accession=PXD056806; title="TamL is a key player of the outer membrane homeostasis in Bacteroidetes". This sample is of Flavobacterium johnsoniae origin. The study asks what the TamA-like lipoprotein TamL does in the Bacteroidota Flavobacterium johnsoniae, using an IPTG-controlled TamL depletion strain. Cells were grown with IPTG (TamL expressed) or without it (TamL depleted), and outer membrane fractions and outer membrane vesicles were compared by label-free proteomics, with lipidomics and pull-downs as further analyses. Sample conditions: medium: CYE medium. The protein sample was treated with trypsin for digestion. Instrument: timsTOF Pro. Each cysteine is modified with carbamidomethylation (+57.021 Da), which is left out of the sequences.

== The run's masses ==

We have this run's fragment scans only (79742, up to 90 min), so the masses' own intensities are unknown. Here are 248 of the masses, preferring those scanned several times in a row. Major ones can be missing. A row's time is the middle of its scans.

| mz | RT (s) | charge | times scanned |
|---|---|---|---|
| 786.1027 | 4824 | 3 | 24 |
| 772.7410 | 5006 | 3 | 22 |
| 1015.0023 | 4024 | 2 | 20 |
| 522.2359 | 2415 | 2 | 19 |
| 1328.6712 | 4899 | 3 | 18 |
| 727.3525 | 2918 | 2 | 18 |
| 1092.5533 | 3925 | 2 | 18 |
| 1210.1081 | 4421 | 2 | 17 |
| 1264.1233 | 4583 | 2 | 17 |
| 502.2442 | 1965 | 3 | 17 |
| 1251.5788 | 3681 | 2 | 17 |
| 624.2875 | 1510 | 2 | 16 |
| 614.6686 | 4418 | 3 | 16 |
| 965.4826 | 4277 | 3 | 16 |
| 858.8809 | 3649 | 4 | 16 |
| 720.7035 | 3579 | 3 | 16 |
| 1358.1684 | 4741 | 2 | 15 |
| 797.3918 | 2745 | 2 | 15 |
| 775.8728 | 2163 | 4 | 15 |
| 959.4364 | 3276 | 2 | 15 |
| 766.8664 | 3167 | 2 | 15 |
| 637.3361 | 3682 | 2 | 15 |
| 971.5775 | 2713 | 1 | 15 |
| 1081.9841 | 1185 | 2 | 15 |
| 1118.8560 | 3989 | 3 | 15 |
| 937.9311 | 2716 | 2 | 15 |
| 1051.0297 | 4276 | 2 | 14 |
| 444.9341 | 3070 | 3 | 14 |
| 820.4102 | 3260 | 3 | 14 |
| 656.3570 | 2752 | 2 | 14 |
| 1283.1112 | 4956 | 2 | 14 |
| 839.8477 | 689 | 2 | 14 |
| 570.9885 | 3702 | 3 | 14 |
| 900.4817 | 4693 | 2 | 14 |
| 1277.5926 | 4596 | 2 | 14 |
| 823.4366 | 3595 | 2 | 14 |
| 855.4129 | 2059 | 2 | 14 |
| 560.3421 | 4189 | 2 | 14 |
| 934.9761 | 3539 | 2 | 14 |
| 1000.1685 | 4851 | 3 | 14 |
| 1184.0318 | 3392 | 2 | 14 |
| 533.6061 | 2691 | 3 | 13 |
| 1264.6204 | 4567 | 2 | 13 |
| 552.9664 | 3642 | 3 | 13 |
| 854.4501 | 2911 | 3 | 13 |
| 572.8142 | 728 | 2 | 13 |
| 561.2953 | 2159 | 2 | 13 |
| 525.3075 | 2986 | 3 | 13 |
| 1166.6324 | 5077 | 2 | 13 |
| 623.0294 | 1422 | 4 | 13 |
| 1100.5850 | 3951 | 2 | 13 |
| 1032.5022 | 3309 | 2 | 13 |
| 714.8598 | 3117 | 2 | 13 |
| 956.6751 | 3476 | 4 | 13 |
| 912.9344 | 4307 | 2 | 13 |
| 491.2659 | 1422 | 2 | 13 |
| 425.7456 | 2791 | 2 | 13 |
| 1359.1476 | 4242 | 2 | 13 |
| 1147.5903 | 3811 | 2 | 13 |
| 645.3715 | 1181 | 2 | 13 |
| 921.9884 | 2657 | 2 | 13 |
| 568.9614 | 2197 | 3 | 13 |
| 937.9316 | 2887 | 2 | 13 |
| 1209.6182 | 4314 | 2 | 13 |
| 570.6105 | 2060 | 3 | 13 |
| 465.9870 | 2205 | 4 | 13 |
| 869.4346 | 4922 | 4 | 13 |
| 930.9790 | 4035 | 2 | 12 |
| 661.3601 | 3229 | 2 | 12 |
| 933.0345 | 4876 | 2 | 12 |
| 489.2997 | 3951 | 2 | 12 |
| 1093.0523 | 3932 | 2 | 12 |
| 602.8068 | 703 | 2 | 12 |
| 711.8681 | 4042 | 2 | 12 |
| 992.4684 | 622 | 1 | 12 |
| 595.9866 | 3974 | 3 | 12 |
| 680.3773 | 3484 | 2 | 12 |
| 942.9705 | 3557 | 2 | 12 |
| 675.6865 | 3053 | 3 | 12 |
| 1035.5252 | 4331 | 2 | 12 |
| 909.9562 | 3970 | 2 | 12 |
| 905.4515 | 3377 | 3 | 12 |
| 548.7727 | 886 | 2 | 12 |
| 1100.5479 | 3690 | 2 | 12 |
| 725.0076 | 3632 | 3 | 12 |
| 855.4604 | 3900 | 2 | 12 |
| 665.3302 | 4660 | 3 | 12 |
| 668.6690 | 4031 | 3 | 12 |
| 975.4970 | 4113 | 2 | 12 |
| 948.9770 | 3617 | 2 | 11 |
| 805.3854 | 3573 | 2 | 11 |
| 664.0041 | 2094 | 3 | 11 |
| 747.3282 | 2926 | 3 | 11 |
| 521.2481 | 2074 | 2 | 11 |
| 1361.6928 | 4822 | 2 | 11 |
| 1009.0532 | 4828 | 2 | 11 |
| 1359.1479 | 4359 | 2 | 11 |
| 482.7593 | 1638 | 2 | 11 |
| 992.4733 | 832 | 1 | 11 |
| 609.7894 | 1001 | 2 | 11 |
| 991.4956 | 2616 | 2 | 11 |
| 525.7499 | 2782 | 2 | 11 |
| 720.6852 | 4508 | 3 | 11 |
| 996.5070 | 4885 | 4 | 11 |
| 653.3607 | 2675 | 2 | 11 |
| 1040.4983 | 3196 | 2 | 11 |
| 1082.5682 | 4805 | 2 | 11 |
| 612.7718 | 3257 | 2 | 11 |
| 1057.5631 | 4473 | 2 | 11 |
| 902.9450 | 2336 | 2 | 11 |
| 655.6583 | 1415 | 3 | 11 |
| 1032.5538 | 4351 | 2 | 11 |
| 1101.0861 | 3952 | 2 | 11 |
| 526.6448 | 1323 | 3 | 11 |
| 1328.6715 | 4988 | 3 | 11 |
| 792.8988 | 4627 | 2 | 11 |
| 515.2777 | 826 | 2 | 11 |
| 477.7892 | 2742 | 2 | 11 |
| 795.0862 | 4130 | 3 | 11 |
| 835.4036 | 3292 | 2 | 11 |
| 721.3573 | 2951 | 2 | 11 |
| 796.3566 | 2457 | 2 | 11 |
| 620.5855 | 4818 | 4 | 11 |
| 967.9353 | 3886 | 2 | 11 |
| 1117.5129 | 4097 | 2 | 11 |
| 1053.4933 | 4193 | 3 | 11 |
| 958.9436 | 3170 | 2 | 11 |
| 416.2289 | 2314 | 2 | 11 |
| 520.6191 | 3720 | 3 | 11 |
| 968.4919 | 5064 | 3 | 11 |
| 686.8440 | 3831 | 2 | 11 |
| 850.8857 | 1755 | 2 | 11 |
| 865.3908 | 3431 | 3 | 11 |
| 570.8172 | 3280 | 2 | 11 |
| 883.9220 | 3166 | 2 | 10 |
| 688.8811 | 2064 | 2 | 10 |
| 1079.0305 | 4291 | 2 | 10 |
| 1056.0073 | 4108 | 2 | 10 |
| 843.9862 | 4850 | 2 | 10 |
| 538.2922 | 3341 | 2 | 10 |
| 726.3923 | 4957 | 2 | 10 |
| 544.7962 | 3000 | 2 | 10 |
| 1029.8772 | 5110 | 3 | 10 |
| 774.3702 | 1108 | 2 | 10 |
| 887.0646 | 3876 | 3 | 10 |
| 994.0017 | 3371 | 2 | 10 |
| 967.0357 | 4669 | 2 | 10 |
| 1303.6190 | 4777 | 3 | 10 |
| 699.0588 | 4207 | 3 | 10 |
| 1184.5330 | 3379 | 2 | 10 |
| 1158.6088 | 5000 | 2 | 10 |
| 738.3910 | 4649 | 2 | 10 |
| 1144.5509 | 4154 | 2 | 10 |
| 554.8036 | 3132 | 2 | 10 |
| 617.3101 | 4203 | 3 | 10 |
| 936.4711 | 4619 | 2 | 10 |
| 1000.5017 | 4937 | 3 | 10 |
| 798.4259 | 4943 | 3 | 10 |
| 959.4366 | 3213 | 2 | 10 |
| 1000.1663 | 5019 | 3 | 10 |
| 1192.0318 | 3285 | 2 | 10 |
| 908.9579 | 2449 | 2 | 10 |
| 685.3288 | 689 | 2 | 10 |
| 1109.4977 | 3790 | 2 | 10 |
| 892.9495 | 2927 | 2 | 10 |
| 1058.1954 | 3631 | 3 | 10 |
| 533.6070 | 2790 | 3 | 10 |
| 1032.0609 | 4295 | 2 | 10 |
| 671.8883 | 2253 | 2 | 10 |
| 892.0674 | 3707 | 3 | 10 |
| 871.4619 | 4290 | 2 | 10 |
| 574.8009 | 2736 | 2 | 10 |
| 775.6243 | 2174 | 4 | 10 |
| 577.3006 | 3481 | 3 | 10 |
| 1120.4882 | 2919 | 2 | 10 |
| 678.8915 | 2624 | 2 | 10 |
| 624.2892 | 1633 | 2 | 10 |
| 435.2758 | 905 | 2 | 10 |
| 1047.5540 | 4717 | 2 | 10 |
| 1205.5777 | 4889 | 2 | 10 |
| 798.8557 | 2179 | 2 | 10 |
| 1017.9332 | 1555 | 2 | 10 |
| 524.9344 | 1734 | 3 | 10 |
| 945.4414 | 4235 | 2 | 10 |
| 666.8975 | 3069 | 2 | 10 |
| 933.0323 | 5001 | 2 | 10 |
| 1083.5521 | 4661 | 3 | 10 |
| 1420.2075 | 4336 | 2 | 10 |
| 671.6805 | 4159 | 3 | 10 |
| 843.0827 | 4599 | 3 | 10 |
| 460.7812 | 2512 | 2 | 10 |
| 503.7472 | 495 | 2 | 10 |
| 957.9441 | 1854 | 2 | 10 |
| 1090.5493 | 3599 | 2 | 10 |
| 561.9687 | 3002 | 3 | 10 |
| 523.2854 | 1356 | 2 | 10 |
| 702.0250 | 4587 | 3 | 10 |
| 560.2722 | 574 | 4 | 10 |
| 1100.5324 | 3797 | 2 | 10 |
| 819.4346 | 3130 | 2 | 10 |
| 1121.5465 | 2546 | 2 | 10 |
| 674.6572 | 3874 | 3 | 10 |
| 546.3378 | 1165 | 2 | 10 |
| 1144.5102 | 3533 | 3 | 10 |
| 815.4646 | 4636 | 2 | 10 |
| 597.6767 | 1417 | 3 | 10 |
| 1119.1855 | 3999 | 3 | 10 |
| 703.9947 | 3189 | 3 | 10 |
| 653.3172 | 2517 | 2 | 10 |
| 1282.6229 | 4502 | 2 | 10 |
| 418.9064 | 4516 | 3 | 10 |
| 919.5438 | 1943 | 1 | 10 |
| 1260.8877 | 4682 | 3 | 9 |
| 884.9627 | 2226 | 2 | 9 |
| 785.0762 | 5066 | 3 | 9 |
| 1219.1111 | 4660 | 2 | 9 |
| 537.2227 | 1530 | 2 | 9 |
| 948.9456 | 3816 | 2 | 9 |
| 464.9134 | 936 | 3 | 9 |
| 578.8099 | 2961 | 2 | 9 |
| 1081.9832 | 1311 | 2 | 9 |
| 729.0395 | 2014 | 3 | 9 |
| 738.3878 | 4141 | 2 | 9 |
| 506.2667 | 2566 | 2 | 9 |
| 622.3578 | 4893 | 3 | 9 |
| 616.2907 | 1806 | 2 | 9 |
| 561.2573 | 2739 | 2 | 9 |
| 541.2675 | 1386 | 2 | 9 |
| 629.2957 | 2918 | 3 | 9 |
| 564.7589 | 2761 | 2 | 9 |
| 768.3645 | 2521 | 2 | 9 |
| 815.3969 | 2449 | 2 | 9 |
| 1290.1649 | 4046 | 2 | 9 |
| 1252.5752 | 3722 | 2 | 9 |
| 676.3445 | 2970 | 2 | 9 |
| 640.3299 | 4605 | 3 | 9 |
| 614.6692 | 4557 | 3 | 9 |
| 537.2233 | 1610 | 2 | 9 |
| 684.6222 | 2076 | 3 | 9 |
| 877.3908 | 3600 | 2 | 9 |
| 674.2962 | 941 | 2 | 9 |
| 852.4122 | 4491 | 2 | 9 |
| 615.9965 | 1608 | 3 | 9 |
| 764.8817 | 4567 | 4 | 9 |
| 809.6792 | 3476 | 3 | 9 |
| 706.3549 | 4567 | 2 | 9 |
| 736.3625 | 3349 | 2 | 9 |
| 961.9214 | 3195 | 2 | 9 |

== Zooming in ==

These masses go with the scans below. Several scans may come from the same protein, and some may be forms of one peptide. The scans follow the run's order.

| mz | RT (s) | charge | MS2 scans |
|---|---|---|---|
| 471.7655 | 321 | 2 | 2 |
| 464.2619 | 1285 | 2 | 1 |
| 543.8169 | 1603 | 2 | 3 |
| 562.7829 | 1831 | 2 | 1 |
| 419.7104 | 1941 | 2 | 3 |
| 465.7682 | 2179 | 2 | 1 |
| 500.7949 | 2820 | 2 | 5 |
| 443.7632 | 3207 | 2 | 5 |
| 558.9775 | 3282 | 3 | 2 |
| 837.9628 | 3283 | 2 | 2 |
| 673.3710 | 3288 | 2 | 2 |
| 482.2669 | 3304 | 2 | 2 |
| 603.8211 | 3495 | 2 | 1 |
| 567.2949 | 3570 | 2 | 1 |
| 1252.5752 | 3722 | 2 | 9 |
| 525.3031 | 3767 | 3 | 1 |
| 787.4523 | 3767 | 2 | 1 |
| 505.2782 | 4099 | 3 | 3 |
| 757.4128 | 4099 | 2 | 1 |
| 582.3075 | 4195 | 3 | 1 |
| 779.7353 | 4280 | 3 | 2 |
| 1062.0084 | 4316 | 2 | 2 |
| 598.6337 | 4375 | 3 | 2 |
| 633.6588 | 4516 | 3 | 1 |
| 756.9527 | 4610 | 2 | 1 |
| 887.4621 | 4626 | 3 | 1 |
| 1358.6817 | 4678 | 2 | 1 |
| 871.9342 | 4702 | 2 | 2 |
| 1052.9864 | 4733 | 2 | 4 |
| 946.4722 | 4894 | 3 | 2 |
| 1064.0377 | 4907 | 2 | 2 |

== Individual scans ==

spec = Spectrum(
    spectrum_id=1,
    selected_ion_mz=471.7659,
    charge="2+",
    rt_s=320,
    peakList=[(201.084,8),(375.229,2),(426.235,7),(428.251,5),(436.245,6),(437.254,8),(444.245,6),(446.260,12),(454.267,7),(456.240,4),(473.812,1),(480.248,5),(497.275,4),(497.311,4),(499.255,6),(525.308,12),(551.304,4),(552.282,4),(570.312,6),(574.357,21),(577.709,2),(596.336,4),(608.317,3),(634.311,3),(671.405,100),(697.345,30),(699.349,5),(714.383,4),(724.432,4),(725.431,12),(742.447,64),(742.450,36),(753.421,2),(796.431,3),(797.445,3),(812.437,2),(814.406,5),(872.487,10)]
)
Explained peaks: 375.229 (y3); 446.260 (y4); 574.357 (y5); 671.405 (y6); 742.447 (y7); 436.245 (y8^2); 201.084 (b2); 497.275 (b5); 697.345 (b7); 796.431 (b8); 428.251 (y4-H2O); 724.432 (y7-H2O); 725.431 (y7-NH3); 480.248 (b5-NH3); 426.235 (EAPK internal)
Best hit: AEAPKAEVK
Probability: 0.99
Protein: Dihydrolipoyllysine-residue succinyltransferase component of 2-oxoglutarate dehydrogenase complex (Fjoh_1255, A5FKI1)

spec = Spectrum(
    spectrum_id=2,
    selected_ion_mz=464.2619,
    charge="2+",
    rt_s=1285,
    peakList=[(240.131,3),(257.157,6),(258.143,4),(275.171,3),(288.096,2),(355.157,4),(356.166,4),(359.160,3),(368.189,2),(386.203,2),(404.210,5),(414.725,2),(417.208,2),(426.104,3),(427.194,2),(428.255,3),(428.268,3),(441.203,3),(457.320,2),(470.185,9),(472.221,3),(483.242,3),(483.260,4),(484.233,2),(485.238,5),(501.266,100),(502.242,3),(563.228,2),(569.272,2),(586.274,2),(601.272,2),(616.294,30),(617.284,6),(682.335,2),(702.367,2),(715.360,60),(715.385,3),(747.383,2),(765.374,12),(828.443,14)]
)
Explained peaks: 275.171 (y2); 404.210 (y3); 501.266 (y4); 616.294 (y5); 715.360 (y6); 828.443 (y7); 414.725 (y7^2); 258.143 (y2-NH3); 386.203 (y3-H2O); 483.260 (y4-H2O); 484.233 (y4-NH3); 355.157 (PEQ internal); 470.185 (DPEQ internal)
Best hit: VLVDPEQK
Probability: 0.99
Protein: Probable alpha-L-glutamate ligase (SAMN05444388_105330, A0A1M5PDZ4)

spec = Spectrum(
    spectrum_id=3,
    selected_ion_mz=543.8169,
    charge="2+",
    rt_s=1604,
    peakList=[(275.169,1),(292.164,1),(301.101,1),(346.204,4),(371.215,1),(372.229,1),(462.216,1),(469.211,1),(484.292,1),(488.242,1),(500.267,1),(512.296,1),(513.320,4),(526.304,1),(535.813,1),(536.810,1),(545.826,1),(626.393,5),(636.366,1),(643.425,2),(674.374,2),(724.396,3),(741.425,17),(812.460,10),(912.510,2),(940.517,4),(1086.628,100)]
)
Explained peaks: 275.169 (y2); 346.204 (y3); 513.320 (b5); 626.393 (b6); 741.425 (b7); 371.215 (b7^2); 812.460 (b8); 940.517 (b9); 912.510 (y9-H2O); 724.396 (b7-NH3); 1086.628 (prec)
Best hit: RGVSLLDAQK
Probability: 0.99
Protein: Malate dehydrogenase (Oxaloacetate-decarboxylating) (NADP(+))., Phosphate acetyltransferase (Fjoh_1651, A5FJD9)

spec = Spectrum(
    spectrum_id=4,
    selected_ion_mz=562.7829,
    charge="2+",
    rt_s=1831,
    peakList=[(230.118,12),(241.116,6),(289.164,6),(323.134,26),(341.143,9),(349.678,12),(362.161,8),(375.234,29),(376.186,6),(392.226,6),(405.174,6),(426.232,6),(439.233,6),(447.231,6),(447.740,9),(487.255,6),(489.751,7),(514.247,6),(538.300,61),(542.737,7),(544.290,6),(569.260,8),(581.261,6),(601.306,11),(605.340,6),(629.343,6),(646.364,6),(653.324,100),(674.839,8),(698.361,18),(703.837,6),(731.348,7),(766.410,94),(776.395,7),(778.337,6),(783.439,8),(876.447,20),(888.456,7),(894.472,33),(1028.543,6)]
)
Explained peaks: 375.234 (y3); 538.300 (y4); 653.324 (y5); 766.410 (y6); 894.472 (y7); 447.740 (y7^2); 876.447 (y7-H2O); 439.233 (y7-NH3^2); 489.751 (y8-NH3^2); 341.143 (b3-H2O); 569.260 (b5-H2O)
Best hit: ETQLDYTVR
Probability: 0.99
Protein: Substrate import-associated zinc metallohydrolase lipoprotein (SAMN05444388_11093, A0A1M5SS23)

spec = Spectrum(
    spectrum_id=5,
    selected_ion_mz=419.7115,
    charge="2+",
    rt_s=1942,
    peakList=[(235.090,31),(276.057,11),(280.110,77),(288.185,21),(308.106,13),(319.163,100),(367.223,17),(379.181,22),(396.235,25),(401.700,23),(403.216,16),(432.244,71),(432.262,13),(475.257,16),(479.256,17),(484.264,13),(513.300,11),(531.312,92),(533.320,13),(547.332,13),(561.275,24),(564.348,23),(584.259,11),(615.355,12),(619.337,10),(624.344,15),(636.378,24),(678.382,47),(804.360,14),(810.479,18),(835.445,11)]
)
Explained peaks: 319.163 (y3); 432.244 (y4); 531.312 (y5); 678.382 (y6); 308.106 (b2); 513.300 (y5-H2O); 280.110 (a2); 379.181 (a3); 475.257 (FVID internal)
Best hit: CFVIDGK
Probability: 0.99
Protein: Probable alpha-L-glutamate ligase (SAMN05444388_105330, A0A1M5PDZ4)

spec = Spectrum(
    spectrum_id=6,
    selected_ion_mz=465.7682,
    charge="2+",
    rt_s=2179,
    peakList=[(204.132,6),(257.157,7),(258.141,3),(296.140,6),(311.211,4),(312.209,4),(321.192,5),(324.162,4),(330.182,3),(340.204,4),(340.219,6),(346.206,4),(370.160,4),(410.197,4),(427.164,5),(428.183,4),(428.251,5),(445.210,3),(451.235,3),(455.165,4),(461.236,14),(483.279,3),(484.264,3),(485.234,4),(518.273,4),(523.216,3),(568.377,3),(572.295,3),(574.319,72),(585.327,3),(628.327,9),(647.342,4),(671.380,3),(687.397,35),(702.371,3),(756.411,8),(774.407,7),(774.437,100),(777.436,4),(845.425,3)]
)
Explained peaks: 346.206 (y3); 461.236 (y4); 574.319 (y5); 687.397 (y6); 774.437 (y7); 585.327 (b6); 258.141 (y2-NH3); 756.411 (y7-H2O); 428.251 (y8-H2O^2)
Best hit: GVSLLDAQK
Probability: 0.99
Protein: Malate dehydrogenase (Oxaloacetate-decarboxylating) (NADP(+))., Phosphate acetyltransferase (Fjoh_1651, A5FJD9)

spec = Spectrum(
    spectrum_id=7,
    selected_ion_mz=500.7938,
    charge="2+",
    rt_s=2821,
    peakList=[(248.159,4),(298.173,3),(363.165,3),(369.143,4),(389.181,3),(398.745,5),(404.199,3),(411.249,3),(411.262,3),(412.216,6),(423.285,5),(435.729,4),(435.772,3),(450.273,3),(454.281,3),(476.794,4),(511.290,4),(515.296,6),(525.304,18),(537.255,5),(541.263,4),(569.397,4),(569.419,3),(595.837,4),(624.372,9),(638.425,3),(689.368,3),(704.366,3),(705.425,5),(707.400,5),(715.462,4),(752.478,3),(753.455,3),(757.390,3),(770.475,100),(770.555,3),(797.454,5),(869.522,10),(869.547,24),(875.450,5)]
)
Explained peaks: 569.397 (y5); 770.475 (y8); 869.547 (y9); 638.425 (y6-H2O); 752.478 (y8-H2O); 753.455 (y8-NH3); 411.262 (SPLI internal)
Best hit: MVGGSPLIVK
Probability: 0.90
Protein: Probable alpha-L-glutamate ligase (SAMN05444388_105330, A0A1M5PDZ4)

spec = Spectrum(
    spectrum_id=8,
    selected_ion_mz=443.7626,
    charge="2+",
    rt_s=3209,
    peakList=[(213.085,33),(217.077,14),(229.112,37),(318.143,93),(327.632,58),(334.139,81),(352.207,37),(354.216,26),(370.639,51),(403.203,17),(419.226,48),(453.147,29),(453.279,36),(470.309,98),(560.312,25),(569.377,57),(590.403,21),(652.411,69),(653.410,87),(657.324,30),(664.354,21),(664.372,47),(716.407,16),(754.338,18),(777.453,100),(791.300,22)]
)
Explained peaks: 470.309 (y4); 569.377 (y5); 716.407 (y6); 318.143 (b3); 453.279 (y4-NH3); 652.411 (y6-CH4SO)
Best hit: GLM[Oxidation]VPVVR
Probability: 0.90
Protein: Dihydrolipoyllysine-residue succinyltransferase component of 2-oxoglutarate dehydrogenase complex (Fjoh_1255, A5FKI1)

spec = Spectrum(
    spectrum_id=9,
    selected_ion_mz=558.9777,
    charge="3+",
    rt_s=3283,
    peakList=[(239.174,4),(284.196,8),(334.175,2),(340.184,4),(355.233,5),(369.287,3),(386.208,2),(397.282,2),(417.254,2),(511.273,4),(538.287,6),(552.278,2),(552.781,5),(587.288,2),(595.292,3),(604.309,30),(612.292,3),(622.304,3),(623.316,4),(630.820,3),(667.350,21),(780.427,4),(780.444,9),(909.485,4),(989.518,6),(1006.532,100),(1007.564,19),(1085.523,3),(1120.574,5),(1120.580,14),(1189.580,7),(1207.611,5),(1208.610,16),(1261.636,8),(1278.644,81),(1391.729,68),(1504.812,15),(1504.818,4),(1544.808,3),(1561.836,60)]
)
Explained peaks: 417.254 (y3); 667.350 (y5); 334.175 (y5^2); 780.444 (y6); 909.485 (y7); 1006.532 (y8); 1120.574 (y9); 1207.611 (y10); 604.309 (y10^2); 1278.644 (y11); 1391.729 (y12); 1504.812 (y13); 1561.836 (y14); 284.196 (b3); 397.282 (b4); 989.518 (y8-NH3); 552.278 (y9-NH3^2); 1189.580 (y10-H2O); 595.292 (y10-H2O^2); 1261.636 (y11-NH3); 630.820 (y11-H2O^2); 1544.808 (y14-NH3); 369.287 (a4); 340.184 (PEL internal); 355.233 (GLLA internal)
Best hit: IGLLASNPELYSNKR
Probability: 0.99
Protein: Probable alpha-L-glutamate ligase (SAMN05444388_105330, A0A1M5PDZ4)

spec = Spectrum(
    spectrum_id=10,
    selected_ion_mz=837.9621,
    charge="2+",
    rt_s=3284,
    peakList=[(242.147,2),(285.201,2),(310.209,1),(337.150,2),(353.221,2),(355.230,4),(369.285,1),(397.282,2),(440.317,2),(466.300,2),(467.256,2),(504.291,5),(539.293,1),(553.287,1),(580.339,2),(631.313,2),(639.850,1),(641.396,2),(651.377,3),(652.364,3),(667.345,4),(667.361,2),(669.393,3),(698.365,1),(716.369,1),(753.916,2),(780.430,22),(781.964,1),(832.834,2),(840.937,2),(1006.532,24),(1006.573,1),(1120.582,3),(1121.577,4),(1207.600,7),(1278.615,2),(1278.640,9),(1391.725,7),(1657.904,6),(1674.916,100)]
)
Same neutral mass as scan 9, in a different charge state and at about the same time. The peaks in common include that scan's b4, y5, y6, y8, y9, y10, y11 and y12.
Explained peaks: 504.291 (y4); 667.345 (y5); 780.430 (y6); 1006.532 (y8); 1120.582 (y9); 1207.600 (y10); 1278.640 (y11); 1391.725 (y12); 397.282 (b4); 669.393 (b7); 285.201 (y2-H2O); 631.313 (y11-NH3^2); 651.377 (b7-H2O); 652.364 (b7-NH3); 369.285 (a4); 641.396 (a7); 1674.916 (prec); 1121.577 (y9 13C)
Best hit: IGLLASNPELYSNKR
Probability: 0.99
Protein: Probable alpha-L-glutamate ligase (SAMN05444388_105330, A0A1M5PDZ4)

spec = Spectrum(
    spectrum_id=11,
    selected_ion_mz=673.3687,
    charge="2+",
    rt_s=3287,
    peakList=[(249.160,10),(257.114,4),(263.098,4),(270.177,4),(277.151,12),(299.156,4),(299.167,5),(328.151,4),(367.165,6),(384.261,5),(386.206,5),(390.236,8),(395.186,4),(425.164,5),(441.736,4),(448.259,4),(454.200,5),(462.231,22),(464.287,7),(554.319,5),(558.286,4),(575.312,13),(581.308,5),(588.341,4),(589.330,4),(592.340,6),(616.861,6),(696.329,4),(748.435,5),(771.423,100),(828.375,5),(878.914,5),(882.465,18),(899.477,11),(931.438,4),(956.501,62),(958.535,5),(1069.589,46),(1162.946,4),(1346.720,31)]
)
Explained peaks: 771.423 (y7); 386.206 (y7^2); 899.477 (y8); 956.501 (y9); 1069.589 (y10); 277.151 (b2); 390.236 (b3); 575.312 (b5); 882.465 (y8-NH3); 441.736 (y8-NH3^2); 558.286 (b5-NH3); 249.160 (a2); 299.167 (LGQ internal)
Best hit: YLLGQPSPETLK
Probability: 0.90
Protein: Probable alpha-L-glutamate ligase (SAMN05444388_105330, A0A1M5PDZ4)

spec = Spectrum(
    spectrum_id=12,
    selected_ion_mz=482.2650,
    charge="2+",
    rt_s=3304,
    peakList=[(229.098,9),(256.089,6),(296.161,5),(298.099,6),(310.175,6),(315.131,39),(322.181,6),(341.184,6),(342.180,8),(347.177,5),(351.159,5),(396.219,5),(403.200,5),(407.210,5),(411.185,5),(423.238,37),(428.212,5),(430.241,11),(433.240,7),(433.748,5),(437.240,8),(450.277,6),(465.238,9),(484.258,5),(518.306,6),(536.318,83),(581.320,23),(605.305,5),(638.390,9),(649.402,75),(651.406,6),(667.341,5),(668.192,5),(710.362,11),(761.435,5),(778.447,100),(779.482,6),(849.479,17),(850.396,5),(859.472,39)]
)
Explained peaks: 423.238 (y3); 536.318 (y4); 649.402 (y5); 778.447 (y6); 849.479 (y7); 315.131 (b3); 428.212 (b4); 518.306 (y4-H2O); 298.099 (b3-NH3); 411.185 (b4-NH3)
Best hit: NAELLTFR
Probability: 0.99
Protein: Dihydrolipoyllysine-residue succinyltransferase component of 2-oxoglutarate dehydrogenase complex (Fjoh_1255, A5FKI1)

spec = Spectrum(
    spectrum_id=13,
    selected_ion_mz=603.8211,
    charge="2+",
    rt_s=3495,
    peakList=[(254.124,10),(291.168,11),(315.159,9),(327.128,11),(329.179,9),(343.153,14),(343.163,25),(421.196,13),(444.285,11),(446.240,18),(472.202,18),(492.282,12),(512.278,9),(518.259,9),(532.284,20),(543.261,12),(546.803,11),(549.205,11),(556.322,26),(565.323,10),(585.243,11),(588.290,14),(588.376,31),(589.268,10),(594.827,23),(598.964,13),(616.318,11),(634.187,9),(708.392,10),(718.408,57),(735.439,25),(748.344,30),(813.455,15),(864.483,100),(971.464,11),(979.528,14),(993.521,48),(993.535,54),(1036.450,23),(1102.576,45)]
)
Explained peaks: 588.376 (y5); 735.439 (y6); 864.483 (y7); 993.521 (y8); 546.803 (y9^2); 343.163 (b3); 472.202 (b4); 718.408 (y6-NH3); 594.827 (prec-H2O^2); 329.179 (QTV internal); 518.259 (EFIQ internal)
Best hit: NVEEFIQTVK
Probability: 0.99
Protein: Malate dehydrogenase (Oxaloacetate-decarboxylating) (NADP(+))., Phosphate acetyltransferase (Fjoh_1651, A5FJD9)

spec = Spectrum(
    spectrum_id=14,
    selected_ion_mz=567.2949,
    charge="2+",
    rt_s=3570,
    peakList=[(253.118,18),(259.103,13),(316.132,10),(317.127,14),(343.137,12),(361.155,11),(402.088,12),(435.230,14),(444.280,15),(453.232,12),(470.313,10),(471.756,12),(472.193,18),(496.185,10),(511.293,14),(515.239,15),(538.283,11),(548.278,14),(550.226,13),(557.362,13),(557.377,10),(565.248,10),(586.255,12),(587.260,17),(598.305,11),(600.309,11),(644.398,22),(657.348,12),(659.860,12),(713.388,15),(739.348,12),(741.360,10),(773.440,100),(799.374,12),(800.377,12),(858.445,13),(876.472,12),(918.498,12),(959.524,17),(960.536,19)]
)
Explained peaks: 444.280 (y4); 557.362 (y5); 644.398 (y6); 773.440 (y7); 959.524 (y8); 361.155 (b3); 471.756 (y8-NH3^2); 343.137 (b3-H2O); 960.536 (y8 13C)
Best hit: SSWESLSIPK
Probability: 0.99
Protein: DUF1572 domain-containing protein (SAMN05444388_105228, A0A1M5P586)

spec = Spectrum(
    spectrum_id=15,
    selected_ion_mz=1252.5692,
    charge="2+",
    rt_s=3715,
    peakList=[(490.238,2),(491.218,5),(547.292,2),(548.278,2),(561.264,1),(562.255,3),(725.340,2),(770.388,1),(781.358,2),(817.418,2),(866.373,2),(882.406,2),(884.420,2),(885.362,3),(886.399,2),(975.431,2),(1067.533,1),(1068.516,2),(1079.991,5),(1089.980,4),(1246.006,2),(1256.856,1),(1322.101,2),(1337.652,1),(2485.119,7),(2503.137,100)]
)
Explained peaks: none
Best hit: unidentified

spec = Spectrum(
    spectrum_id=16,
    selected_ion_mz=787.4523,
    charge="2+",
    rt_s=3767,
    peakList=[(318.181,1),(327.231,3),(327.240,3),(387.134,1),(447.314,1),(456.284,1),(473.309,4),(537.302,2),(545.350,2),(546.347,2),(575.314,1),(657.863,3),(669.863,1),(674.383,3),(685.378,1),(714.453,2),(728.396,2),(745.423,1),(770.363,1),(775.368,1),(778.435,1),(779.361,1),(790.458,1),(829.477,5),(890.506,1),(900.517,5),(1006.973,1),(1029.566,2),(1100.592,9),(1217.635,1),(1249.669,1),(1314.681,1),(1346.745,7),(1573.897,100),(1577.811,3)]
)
Explained peaks: 473.309 (y4); 714.453 (y6); 829.477 (y7); 900.517 (y8); 1029.566 (y9); 1100.592 (y10); 1346.745 (y12); 327.240 (b3); 545.350 (b5); 674.383 (b6); 745.423 (b7); 1314.681 (b12); 657.863 (b12^2); 456.284 (y4-NH3); 728.396 (b7-NH3); 778.435 (prec-H2O^2); 1573.897 (prec); 318.181 (VFA internal)
Best hit: KVVFAEADQLNVLK
Probability: 0.99
Protein: Malate dehydrogenase (Oxaloacetate-decarboxylating) (NADP(+))., Phosphate acetyltransferase (Fjoh_1651, A5FJD9)

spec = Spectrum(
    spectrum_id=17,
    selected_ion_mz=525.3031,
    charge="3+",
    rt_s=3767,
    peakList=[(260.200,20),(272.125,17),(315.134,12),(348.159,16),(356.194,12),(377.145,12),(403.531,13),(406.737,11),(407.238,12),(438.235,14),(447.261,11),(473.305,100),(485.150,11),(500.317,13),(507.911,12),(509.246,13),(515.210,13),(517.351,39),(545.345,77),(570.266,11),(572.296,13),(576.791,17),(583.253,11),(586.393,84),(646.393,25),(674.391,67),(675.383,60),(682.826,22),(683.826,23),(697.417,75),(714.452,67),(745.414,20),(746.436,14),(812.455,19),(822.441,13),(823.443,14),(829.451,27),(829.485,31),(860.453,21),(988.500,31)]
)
The same neutral mass as scan 16, at another charge and at about the same time. The peaks in common include that scan's b5, b6, b7, y4, y6 and y7.
Explained peaks: 260.200 (y2); 473.305 (y4); 586.393 (y5); 714.452 (y6); 829.485 (y7); 545.345 (b5); 674.391 (b6); 745.414 (b7); 860.453 (b8); 988.500 (b9); 697.417 (y6-NH3); 812.455 (y7-NH3); 406.737 (y7-NH3^2); 517.351 (a5); 646.393 (a6); 272.125 (AEA internal); 348.159 (FAE internal); 356.194 (QLN internal); 407.238 (y7-NH3^2 13C)
Best hit: KVVFAEADQLNVLK
Probability: 0.99
Protein: Malate dehydrogenase (Oxaloacetate-decarboxylating) (NADP(+))., Phosphate acetyltransferase (Fjoh_1651, A5FJD9)

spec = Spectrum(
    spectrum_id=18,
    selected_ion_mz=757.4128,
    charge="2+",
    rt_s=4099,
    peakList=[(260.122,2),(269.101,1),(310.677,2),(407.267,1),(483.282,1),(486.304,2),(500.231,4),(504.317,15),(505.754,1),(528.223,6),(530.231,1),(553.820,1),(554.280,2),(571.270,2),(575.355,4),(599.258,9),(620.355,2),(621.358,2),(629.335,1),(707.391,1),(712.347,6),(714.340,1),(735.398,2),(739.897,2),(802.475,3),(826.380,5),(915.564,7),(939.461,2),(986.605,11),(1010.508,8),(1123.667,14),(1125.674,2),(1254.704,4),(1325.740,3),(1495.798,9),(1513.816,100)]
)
Explained peaks: 407.267 (y3); 504.317 (y4); 575.355 (y5); 802.475 (y7); 915.564 (y8); 986.605 (y9); 1123.667 (y10); 1254.704 (y11); 1325.740 (y12); 260.122 (b3); 528.223 (b5); 599.258 (b6); 712.347 (b7); 826.380 (b8); 939.461 (b9); 1010.508 (b10); 505.754 (b10^2); 554.280 (b11^2); 486.304 (y4-H2O); 553.820 (y10-NH3^2); 500.231 (a5); 1513.816 (prec)
Best hit: TSAMHAINIAPFIK
Probability: 0.99
Protein: Probable alpha-L-glutamate ligase (SAMN05444388_105330, A0A1M5PDZ4)

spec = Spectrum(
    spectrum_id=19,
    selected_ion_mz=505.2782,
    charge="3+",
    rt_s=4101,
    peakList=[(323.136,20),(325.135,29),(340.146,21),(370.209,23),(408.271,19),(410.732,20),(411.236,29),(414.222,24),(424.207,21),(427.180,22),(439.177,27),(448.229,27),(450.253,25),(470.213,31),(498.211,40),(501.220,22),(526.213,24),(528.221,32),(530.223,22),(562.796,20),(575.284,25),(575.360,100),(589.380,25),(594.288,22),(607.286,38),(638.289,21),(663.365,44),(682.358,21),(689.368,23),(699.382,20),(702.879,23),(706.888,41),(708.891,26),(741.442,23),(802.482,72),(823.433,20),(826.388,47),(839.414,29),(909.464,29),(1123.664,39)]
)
Same neutral mass as scan 18, at another charge and at about the same time. Recurring here: that scan's b5, b8, y5, y7 and y10.
Explained peaks: 575.360 (y5); 802.482 (y7); 1123.664 (y10); 663.365 (y12^2); 706.888 (y13^2); 528.221 (b5); 826.388 (b8); 340.146 (AMH internal)
Best hit: TSAMHAINIAPFIK
Probability: 0.99
Protein: Probable alpha-L-glutamate ligase (SAMN05444388_105330, A0A1M5PDZ4)

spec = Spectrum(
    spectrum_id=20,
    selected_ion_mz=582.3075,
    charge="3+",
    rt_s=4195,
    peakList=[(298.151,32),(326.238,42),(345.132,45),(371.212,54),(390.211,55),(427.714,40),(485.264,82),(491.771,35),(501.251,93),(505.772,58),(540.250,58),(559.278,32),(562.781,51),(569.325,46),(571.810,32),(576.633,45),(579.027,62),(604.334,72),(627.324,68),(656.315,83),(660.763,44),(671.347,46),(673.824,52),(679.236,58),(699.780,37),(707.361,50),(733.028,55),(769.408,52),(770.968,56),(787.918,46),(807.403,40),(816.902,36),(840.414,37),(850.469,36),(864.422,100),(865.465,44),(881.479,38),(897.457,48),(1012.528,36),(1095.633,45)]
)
Explained peaks: 390.211 (y3); 604.334 (y5); 864.422 (y7); 787.918 (y13^2); 485.264 (b5); 671.347 (b6); 881.479 (b8); 505.772 (b9^2); 807.403 (y14-H2O^2); 562.781 (b10-NH3^2); 576.633 (prec-NH3^3)
Best hit: IGDAKWPIEMTLTNR
Probability: 0.99
Protein: Probable alpha-L-glutamate ligase (SAMN05444388_105330, A0A1M5PDZ4)

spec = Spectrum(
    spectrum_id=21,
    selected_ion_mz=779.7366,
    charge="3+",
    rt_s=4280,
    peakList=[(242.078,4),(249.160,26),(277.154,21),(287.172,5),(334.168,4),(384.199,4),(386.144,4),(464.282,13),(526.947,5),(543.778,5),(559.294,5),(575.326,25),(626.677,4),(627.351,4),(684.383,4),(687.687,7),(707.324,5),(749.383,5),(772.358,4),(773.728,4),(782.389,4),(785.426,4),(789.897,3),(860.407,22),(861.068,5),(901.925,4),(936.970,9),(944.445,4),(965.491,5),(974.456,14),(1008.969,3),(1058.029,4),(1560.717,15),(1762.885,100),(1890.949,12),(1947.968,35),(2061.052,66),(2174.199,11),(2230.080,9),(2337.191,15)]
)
Compared with scan 11, this peptide measures about 991.47 Da heavier. The peaks in common include that scan's b2 and b5. Moved by the same mass: scan 11's y7 to 1762.885 (y15 here), y8 to 1890.949 (y16 here), y9 to 1947.968 (y17 here), y10 to 2061.052 (y18 here).
Explained peaks: 789.897 (y13^2); 1762.885 (y15); 1890.949 (y16); 1947.968 (y17); 2061.052 (y18); 687.687 (y18^3); 277.154 (b2); 575.326 (b5); 785.426 (b14^2); 936.970 (y16-H2O^2); 965.491 (y17-H2O^2); 249.160 (a2); 773.728 (prec-H2O^3); 2337.191 (prec)
Best hit: YLLGQPSPETLKELYQNSEK
Probability: 0.90
Protein: Probable alpha-L-glutamate ligase (SAMN05444388_105330, A0A1M5PDZ4)

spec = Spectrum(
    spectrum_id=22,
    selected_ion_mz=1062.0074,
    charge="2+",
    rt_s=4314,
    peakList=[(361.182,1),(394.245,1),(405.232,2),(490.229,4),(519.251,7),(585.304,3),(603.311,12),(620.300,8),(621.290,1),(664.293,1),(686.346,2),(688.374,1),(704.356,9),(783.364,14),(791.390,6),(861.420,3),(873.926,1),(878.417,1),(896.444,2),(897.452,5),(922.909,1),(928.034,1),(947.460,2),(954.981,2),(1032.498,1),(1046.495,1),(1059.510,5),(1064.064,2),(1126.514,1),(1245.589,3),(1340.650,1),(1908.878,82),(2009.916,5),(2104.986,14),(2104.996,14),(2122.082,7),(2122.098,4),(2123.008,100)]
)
Explained peaks: 519.251 (y5); 620.300 (y6); 783.364 (y7); 896.444 (y8); 1059.510 (y9); 1245.589 (y10); 1908.878 (y17); 2009.916 (y18); 603.311 (b6); 704.356 (b7); 791.390 (b8); 878.417 (b9); 1340.650 (b12); 585.304 (b6-H2O); 686.346 (b7-H2O); 1046.495 (b10-H2O); 2123.008 (prec); 490.229 (PAGYT internal)
Best hit: LTPAGYTSSWYIYTDAASR
Probability: 0.99
Protein: Substrate import-associated zinc metallohydrolase lipoprotein (SAMN05444388_11093, A0A1M5SS23)

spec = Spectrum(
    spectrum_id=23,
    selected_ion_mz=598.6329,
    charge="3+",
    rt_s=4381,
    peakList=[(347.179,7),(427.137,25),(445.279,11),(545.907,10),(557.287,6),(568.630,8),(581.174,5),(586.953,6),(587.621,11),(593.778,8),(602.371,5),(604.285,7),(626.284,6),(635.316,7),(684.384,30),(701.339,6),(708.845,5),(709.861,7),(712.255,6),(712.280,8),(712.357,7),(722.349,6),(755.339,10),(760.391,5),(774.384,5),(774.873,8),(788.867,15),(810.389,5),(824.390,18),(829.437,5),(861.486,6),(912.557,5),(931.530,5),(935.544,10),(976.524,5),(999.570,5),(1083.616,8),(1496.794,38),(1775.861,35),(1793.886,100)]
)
Explained peaks: 935.544 (y8); 684.384 (y12^2); 1496.794 (y13); 427.137 (b3); 712.280 (b6); 788.867 (b13^2); 824.390 (b14^2); 861.486 (y7-NH3); 581.174 (b5-H2O); 1793.886 (prec)
Best hit: CHEGDIFGLRPFFAK
Probability: 0.90
Protein: CBS domain-containing protein (SAMN05444388_110129, A0A1M5STL0)

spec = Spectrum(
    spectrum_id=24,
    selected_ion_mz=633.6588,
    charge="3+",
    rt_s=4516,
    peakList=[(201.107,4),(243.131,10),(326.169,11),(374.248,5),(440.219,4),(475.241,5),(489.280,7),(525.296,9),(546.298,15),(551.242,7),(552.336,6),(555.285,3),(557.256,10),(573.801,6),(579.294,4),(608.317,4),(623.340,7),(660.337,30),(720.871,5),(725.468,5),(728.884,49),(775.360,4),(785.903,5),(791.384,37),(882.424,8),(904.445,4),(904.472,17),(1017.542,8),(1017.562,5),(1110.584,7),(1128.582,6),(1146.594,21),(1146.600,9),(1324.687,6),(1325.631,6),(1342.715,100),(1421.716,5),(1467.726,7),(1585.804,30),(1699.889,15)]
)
Explained peaks: 374.248 (y3); 489.280 (y4); 546.298 (y5); 660.337 (y6); 791.384 (y7); 904.472 (y8); 1017.542 (y9); 1146.594 (y10); 573.801 (y10^2); 623.340 (y11^2); 1342.715 (y12); 728.884 (y13^2); 1585.804 (y14); 557.256 (b5); 882.424 (b8); 1128.582 (y10-H2O); 1324.687 (y12-H2O); 326.169 (PVE internal)
Best hit: EALENPVELLMNGDAKR
Probability: 0.99
Protein: Dihydrolipoyllysine-residue succinyltransferase component of 2-oxoglutarate dehydrogenase complex (Fjoh_1255, A5FKI1)

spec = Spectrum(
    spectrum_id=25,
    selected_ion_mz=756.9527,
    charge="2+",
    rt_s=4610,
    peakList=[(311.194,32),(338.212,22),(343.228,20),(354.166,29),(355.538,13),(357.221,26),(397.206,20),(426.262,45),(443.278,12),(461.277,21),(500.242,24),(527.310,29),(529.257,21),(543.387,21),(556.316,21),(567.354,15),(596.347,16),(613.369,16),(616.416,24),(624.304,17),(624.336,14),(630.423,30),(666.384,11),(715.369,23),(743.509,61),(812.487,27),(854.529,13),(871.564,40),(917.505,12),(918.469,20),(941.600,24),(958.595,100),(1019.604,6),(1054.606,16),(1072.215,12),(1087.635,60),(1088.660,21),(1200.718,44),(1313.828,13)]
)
Explained peaks: 543.387 (y5); 630.423 (y6); 743.509 (y7); 871.564 (y8); 958.595 (y9); 1087.635 (y10); 1200.718 (y11); 1313.828 (y12); 854.529 (y8-NH3); 624.336 (b6-H2O)
Best hit: AQILESQLSGLLLK
Probability: 0.99
Protein: UDP-N-acetylmuramoyl-L-alanyl-D-glutamate--2,6-diaminopimelate ligase (murE, A0A1M5FUH5)

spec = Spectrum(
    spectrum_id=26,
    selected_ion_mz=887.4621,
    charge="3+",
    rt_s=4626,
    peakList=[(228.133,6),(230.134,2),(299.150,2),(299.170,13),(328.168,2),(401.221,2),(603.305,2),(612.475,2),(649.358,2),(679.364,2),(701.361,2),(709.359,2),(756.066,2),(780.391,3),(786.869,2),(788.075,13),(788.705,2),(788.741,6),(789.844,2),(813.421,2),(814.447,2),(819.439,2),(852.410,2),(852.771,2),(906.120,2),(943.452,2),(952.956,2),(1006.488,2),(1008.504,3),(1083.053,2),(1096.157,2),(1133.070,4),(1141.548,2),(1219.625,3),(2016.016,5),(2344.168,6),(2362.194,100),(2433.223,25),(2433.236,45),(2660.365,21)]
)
Explained peaks: 780.391 (y6); 1006.488 (y8); 603.305 (y10^2); 1133.070 (y20^2); 2362.194 (y21); 2433.223 (y22); 228.133 (b2); 299.170 (b3); 701.361 (b7); 2344.168 (y21-H2O); 819.439 (b16-NH3^2); 2660.365 (prec)
Best hit: NIAPTFGGINLEDIKAPESFEIER
Probability: 0.90
Protein: Malate dehydrogenase (Oxaloacetate-decarboxylating) (NADP(+))., Phosphate acetyltransferase (Fjoh_1651, A5FJD9)

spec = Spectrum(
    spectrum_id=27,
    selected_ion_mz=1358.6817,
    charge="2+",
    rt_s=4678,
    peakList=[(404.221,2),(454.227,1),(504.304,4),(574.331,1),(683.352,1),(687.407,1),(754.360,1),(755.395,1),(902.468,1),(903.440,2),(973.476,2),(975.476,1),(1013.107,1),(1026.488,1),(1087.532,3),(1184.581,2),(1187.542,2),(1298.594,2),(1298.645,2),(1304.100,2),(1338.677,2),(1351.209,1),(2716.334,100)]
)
Explained peaks: 404.221 (y3); 574.331 (y5); 687.407 (y6); 454.227 (b4); 973.476 (b9); 1087.532 (b10); 1184.581 (b11); 1298.645 (b12); 683.352 (b6-NH3); 2716.334 (prec)
Best hit: ENPIVFAMANPNPEIDYNLAVQTR
Probability: 0.90
Protein: Malate dehydrogenase (Oxaloacetate-decarboxylating) (NADP(+))., Phosphate acetyltransferase (Fjoh_1651, A5FJD9)

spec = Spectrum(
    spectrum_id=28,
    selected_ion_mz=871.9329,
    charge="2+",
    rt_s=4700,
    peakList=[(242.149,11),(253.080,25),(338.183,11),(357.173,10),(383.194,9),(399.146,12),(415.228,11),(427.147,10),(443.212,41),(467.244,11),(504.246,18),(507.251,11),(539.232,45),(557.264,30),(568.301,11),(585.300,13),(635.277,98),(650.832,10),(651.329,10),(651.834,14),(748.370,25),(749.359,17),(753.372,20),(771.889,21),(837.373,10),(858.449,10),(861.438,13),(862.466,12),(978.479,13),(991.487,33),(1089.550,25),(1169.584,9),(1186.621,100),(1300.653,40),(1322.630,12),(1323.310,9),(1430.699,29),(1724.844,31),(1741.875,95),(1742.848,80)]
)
Compared with scan 24, this peptide measures about 156.10 Da lighter. The peaks in common include that scan's b5. Moved by the same mass: scan 24's y6 to 504.246 (y5 here), y7 to 635.277 (y6 here), y8 to 748.370 (y7 here), y9 to 861.438 (y8 here), y12 to 1186.621 (y11 here).
Explained peaks: 504.246 (y5); 635.277 (y6); 748.370 (y7); 861.438 (y8); 1089.550 (y10); 1186.621 (y11); 1300.653 (y12); 650.832 (y12^2); 771.889 (y14^2); 443.212 (b4); 557.264 (b5); 753.372 (b7); 1169.584 (y11-NH3); 585.300 (y11-NH3^2); 978.479 (b9-NH3); 1742.848 (prec); 357.173 (LEN internal); 651.329 (y12^2 13C); 651.834 (y12^2 13C2)
Best hit: EALENPVELLMNGDAK
Probability: 0.99
Protein: Dihydrolipoyllysine-residue succinyltransferase component of 2-oxoglutarate dehydrogenase complex (Fjoh_1255, A5FKI1)

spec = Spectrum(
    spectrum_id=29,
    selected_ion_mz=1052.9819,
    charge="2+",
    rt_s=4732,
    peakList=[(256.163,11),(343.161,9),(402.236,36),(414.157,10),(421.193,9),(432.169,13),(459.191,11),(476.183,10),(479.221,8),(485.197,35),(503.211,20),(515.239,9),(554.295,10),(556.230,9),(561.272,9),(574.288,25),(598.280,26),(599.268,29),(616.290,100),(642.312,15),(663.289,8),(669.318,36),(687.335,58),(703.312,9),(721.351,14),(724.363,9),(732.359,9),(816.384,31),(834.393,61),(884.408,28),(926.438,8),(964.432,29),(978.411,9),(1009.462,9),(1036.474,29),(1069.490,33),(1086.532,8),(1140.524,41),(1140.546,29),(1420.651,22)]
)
Explained peaks: 402.236 (y4); 574.288 (y6); 721.351 (y7); 884.408 (y8); 1069.490 (y10); 1140.524 (y11); 432.169 (b4); 503.211 (b5); 616.290 (b6); 687.335 (b7); 834.393 (b8); 1036.474 (b10); 414.157 (b4-H2O); 485.197 (b5-H2O); 598.280 (b6-H2O); 599.268 (b6-NH3); 669.318 (b7-H2O); 816.384 (b8-H2O); 256.163 (ALA internal)
Best hit: DTNTALAFMAANYFGDPSAK
Probability: 0.99
Protein: UDP-N-acetylmuramoyl-L-alanyl-D-glutamate--2,6-diaminopimelate ligase (murE, A0A1M5FUH5)

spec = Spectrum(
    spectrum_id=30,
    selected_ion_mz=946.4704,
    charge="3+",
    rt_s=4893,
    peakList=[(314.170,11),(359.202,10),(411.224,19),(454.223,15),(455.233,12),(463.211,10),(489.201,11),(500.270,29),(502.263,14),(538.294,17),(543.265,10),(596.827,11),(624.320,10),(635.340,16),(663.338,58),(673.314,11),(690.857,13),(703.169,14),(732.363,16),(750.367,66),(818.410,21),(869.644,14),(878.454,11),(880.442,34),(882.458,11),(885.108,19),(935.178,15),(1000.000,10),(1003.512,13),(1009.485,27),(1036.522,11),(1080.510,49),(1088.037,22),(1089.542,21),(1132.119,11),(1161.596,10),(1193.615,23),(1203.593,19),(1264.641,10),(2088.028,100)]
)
Explained peaks: 880.442 (y7); 1009.485 (y8); 1080.510 (y9); 1193.615 (y10); 1264.641 (y11); 2088.028 (y19); 1088.037 (y20^2); 500.270 (b5); 663.338 (b6); 750.367 (b7); 1003.512 (b10); 1203.593 (b12); 411.224 (b4-H2O); 732.363 (b7-H2O); 635.340 (a6); 314.170 (IAE internal)
Best hit: DLSLAYSPGVAEPCLAIAENIEDVYK
Probability: 0.90
Protein: Malate dehydrogenase (Oxaloacetate-decarboxylating) (NADP(+))., Phosphate acetyltransferase (Fjoh_1651, A5FJD9)

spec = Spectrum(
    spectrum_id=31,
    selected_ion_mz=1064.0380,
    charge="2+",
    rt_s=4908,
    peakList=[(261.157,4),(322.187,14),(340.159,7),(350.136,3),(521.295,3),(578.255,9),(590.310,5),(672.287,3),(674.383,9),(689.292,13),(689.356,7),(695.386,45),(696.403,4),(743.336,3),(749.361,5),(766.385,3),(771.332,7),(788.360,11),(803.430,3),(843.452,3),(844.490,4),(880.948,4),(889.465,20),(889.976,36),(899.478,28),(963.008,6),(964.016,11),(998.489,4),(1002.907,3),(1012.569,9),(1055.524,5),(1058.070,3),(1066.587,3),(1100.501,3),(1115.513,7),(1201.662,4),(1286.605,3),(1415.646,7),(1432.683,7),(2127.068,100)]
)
Explained peaks: 322.187 (y2); 695.386 (y5); 899.478 (y7); 1012.569 (y8); 889.465 (y15^2); 963.008 (y16^2); 350.136 (b3); 689.292 (b6); 788.360 (b7); 1115.513 (b10); 1432.683 (b13); 880.948 (y15-NH3^2); 771.332 (b7-NH3); 1415.646 (b13-NH3); 1055.524 (prec-NH3^2); 2127.068 (prec); 340.159 (PNQ internal)
Best hit: SDFPNQVNNVLGFPYIFR
Probability: 0.90
Protein: Malate dehydrogenase (Oxaloacetate-decarboxylating) (NADP(+))., Phosphate acetyltransferase (Fjoh_1651, A5FJD9)

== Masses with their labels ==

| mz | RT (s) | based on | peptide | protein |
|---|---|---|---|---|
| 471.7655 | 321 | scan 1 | AEAPKAEVK | Dihydrolipoyllysine-residue succinyltransferase component of 2-oxoglutarate dehydrogenase complex (A5FKI1) |
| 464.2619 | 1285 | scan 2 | VLVDPEQK | Probable alpha-L-glutamate ligase (A0A1M5PDZ4) |
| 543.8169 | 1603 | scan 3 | RGVSLLDAQK | Malate dehydrogenase (Oxaloacetate-decarboxylating) (NADP(+))., Phosphate acetyltransferase (A5FJD9) |
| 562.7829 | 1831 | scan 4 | ETQLDYTVR | Substrate import-associated zinc metallohydrolase lipoprotein (A0A1M5SS23) |
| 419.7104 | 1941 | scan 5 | CFVIDGK | Probable alpha-L-glutamate ligase (A0A1M5PDZ4) |
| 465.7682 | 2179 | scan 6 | GVSLLDAQK | Malate dehydrogenase (Oxaloacetate-decarboxylating) (NADP(+))., Phosphate acetyltransferase (A5FJD9) |
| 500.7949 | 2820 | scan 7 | MVGGSPLIVK | Probable alpha-L-glutamate ligase (A0A1M5PDZ4) |
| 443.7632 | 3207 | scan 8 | GLM[Oxidation]VPVVR | Dihydrolipoyllysine-residue succinyltransferase component of 2-oxoglutarate dehydrogenase complex (A5FKI1) |
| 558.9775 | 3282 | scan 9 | IGLLASNPELYSNKR | Probable alpha-L-glutamate ligase (A0A1M5PDZ4) |
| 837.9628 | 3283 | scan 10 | IGLLASNPELYSNKR | Probable alpha-L-glutamate ligase (A0A1M5PDZ4) |
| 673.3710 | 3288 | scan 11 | YLLGQPSPETLK | Probable alpha-L-glutamate ligase (A0A1M5PDZ4) |
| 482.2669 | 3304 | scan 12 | NAELLTFR | Dihydrolipoyllysine-residue succinyltransferase component of 2-oxoglutarate dehydrogenase complex (A5FKI1) |
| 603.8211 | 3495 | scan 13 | NVEEFIQTVK | Malate dehydrogenase (Oxaloacetate-decarboxylating) (NADP(+))., Phosphate acetyltransferase (A5FJD9) |
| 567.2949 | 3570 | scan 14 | SSWESLSIPK | DUF1572 domain-containing protein (A0A1M5P586) |
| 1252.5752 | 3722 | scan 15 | unassigned | - |
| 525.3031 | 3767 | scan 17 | KVVFAEADQLNVLK | Malate dehydrogenase (Oxaloacetate-decarboxylating) (NADP(+))., Phosphate acetyltransferase (A5FJD9) |
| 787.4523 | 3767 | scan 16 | KVVFAEADQLNVLK | Malate dehydrogenase (Oxaloacetate-decarboxylating) (NADP(+))., Phosphate acetyltransferase (A5FJD9) |
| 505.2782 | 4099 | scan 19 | TSAMHAINIAPFIK | Probable alpha-L-glutamate ligase (A0A1M5PDZ4) |
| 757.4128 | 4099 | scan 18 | TSAMHAINIAPFIK | Probable alpha-L-glutamate ligase (A0A1M5PDZ4) |
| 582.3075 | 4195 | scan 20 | IGDAKWPIEMTLTNR | Probable alpha-L-glutamate ligase (A0A1M5PDZ4) |
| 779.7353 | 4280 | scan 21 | YLLGQPSPETLKELYQNSEK | Probable alpha-L-glutamate ligase (A0A1M5PDZ4) |
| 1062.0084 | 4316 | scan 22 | LTPAGYTSSWYIYTDAASR | Substrate import-associated zinc metallohydrolase lipoprotein (A0A1M5SS23) |
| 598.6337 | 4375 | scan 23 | CHEGDIFGLRPFFAK | CBS domain-containing protein (A0A1M5STL0) |
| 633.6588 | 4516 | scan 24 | EALENPVELLMNGDAKR | Dihydrolipoyllysine-residue succinyltransferase component of 2-oxoglutarate dehydrogenase complex (A5FKI1) |
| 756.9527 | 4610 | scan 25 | AQILESQLSGLLLK | murE |
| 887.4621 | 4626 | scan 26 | NIAPTFGGINLEDIKAPESFEIER | Malate dehydrogenase (Oxaloacetate-decarboxylating) (NADP(+))., Phosphate acetyltransferase (A5FJD9) |
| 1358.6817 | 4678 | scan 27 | ENPIVFAMANPNPEIDYNLAVQTR | Malate dehydrogenase (Oxaloacetate-decarboxylating) (NADP(+))., Phosphate acetyltransferase (A5FJD9) |
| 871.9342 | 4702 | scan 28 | EALENPVELLMNGDAK | Dihydrolipoyllysine-residue succinyltransferase component of 2-oxoglutarate dehydrogenase complex (A5FKI1) |
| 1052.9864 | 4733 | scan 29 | DTNTALAFMAANYFGDPSAK | murE |
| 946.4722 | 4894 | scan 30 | DLSLAYSPGVAEPCLAIAENIEDVYK | Malate dehydrogenase (Oxaloacetate-decarboxylating) (NADP(+))., Phosphate acetyltransferase (A5FJD9) |
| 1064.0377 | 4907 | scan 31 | SDFPNQVNNVLGFPYIFR | Malate dehydrogenase (Oxaloacetate-decarboxylating) (NADP(+))., Phosphate acetyltransferase (A5FJD9) |

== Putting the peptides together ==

- Scans 1, 8, 12, 24 and 28: 5 peptides of Dihydrolipoyllysine-residue succinyltransferase component of 2-oxoglutarate dehydrogenase complex (Fjoh_1255, A5FKI1). These scans cover residues 102-110, 280-295 and 395-411 of its 415 residues.
- Scans 2, 5, 7, 9, 10, 11, 18, 19, 20 and 21: 8 peptides of Probable alpha-L-glutamate ligase (SAMN05444388_105330, A0A1M5PDZ4). These scans cover residues 34-47, 99-113, 131-158, 165-179, 295-304 and 353-359 of its 455 residues.
- Scans 3, 6, 13, 16, 17, 26, 27, 30 and 31: 8 peptides of Malate dehydrogenase (Oxaloacetate-decarboxylating) (NADP(+))., Phosphate acetyltransferase (Fjoh_1651, A5FJD9). These scans cover residues 35-60, 116-149, 278-301, 311-328, 443-456 and 519-528 of its 763 residues.
- Scans 4 and 22: 2 peptides of Substrate import-associated zinc metallohydrolase lipoprotein (SAMN05444388_11093, A0A1M5SS23). These scans cover residues 32-40 and 186-204 of its 288 residues.
- Scans 25 and 29: 2 peptides of UDP-N-acetylmuramoyl-L-alanyl-D-glutamate--2,6-diaminopimelate ligase (murE, A0A1M5FUH5). These scans cover residues 85-104 and 267-280 of its 487 residues.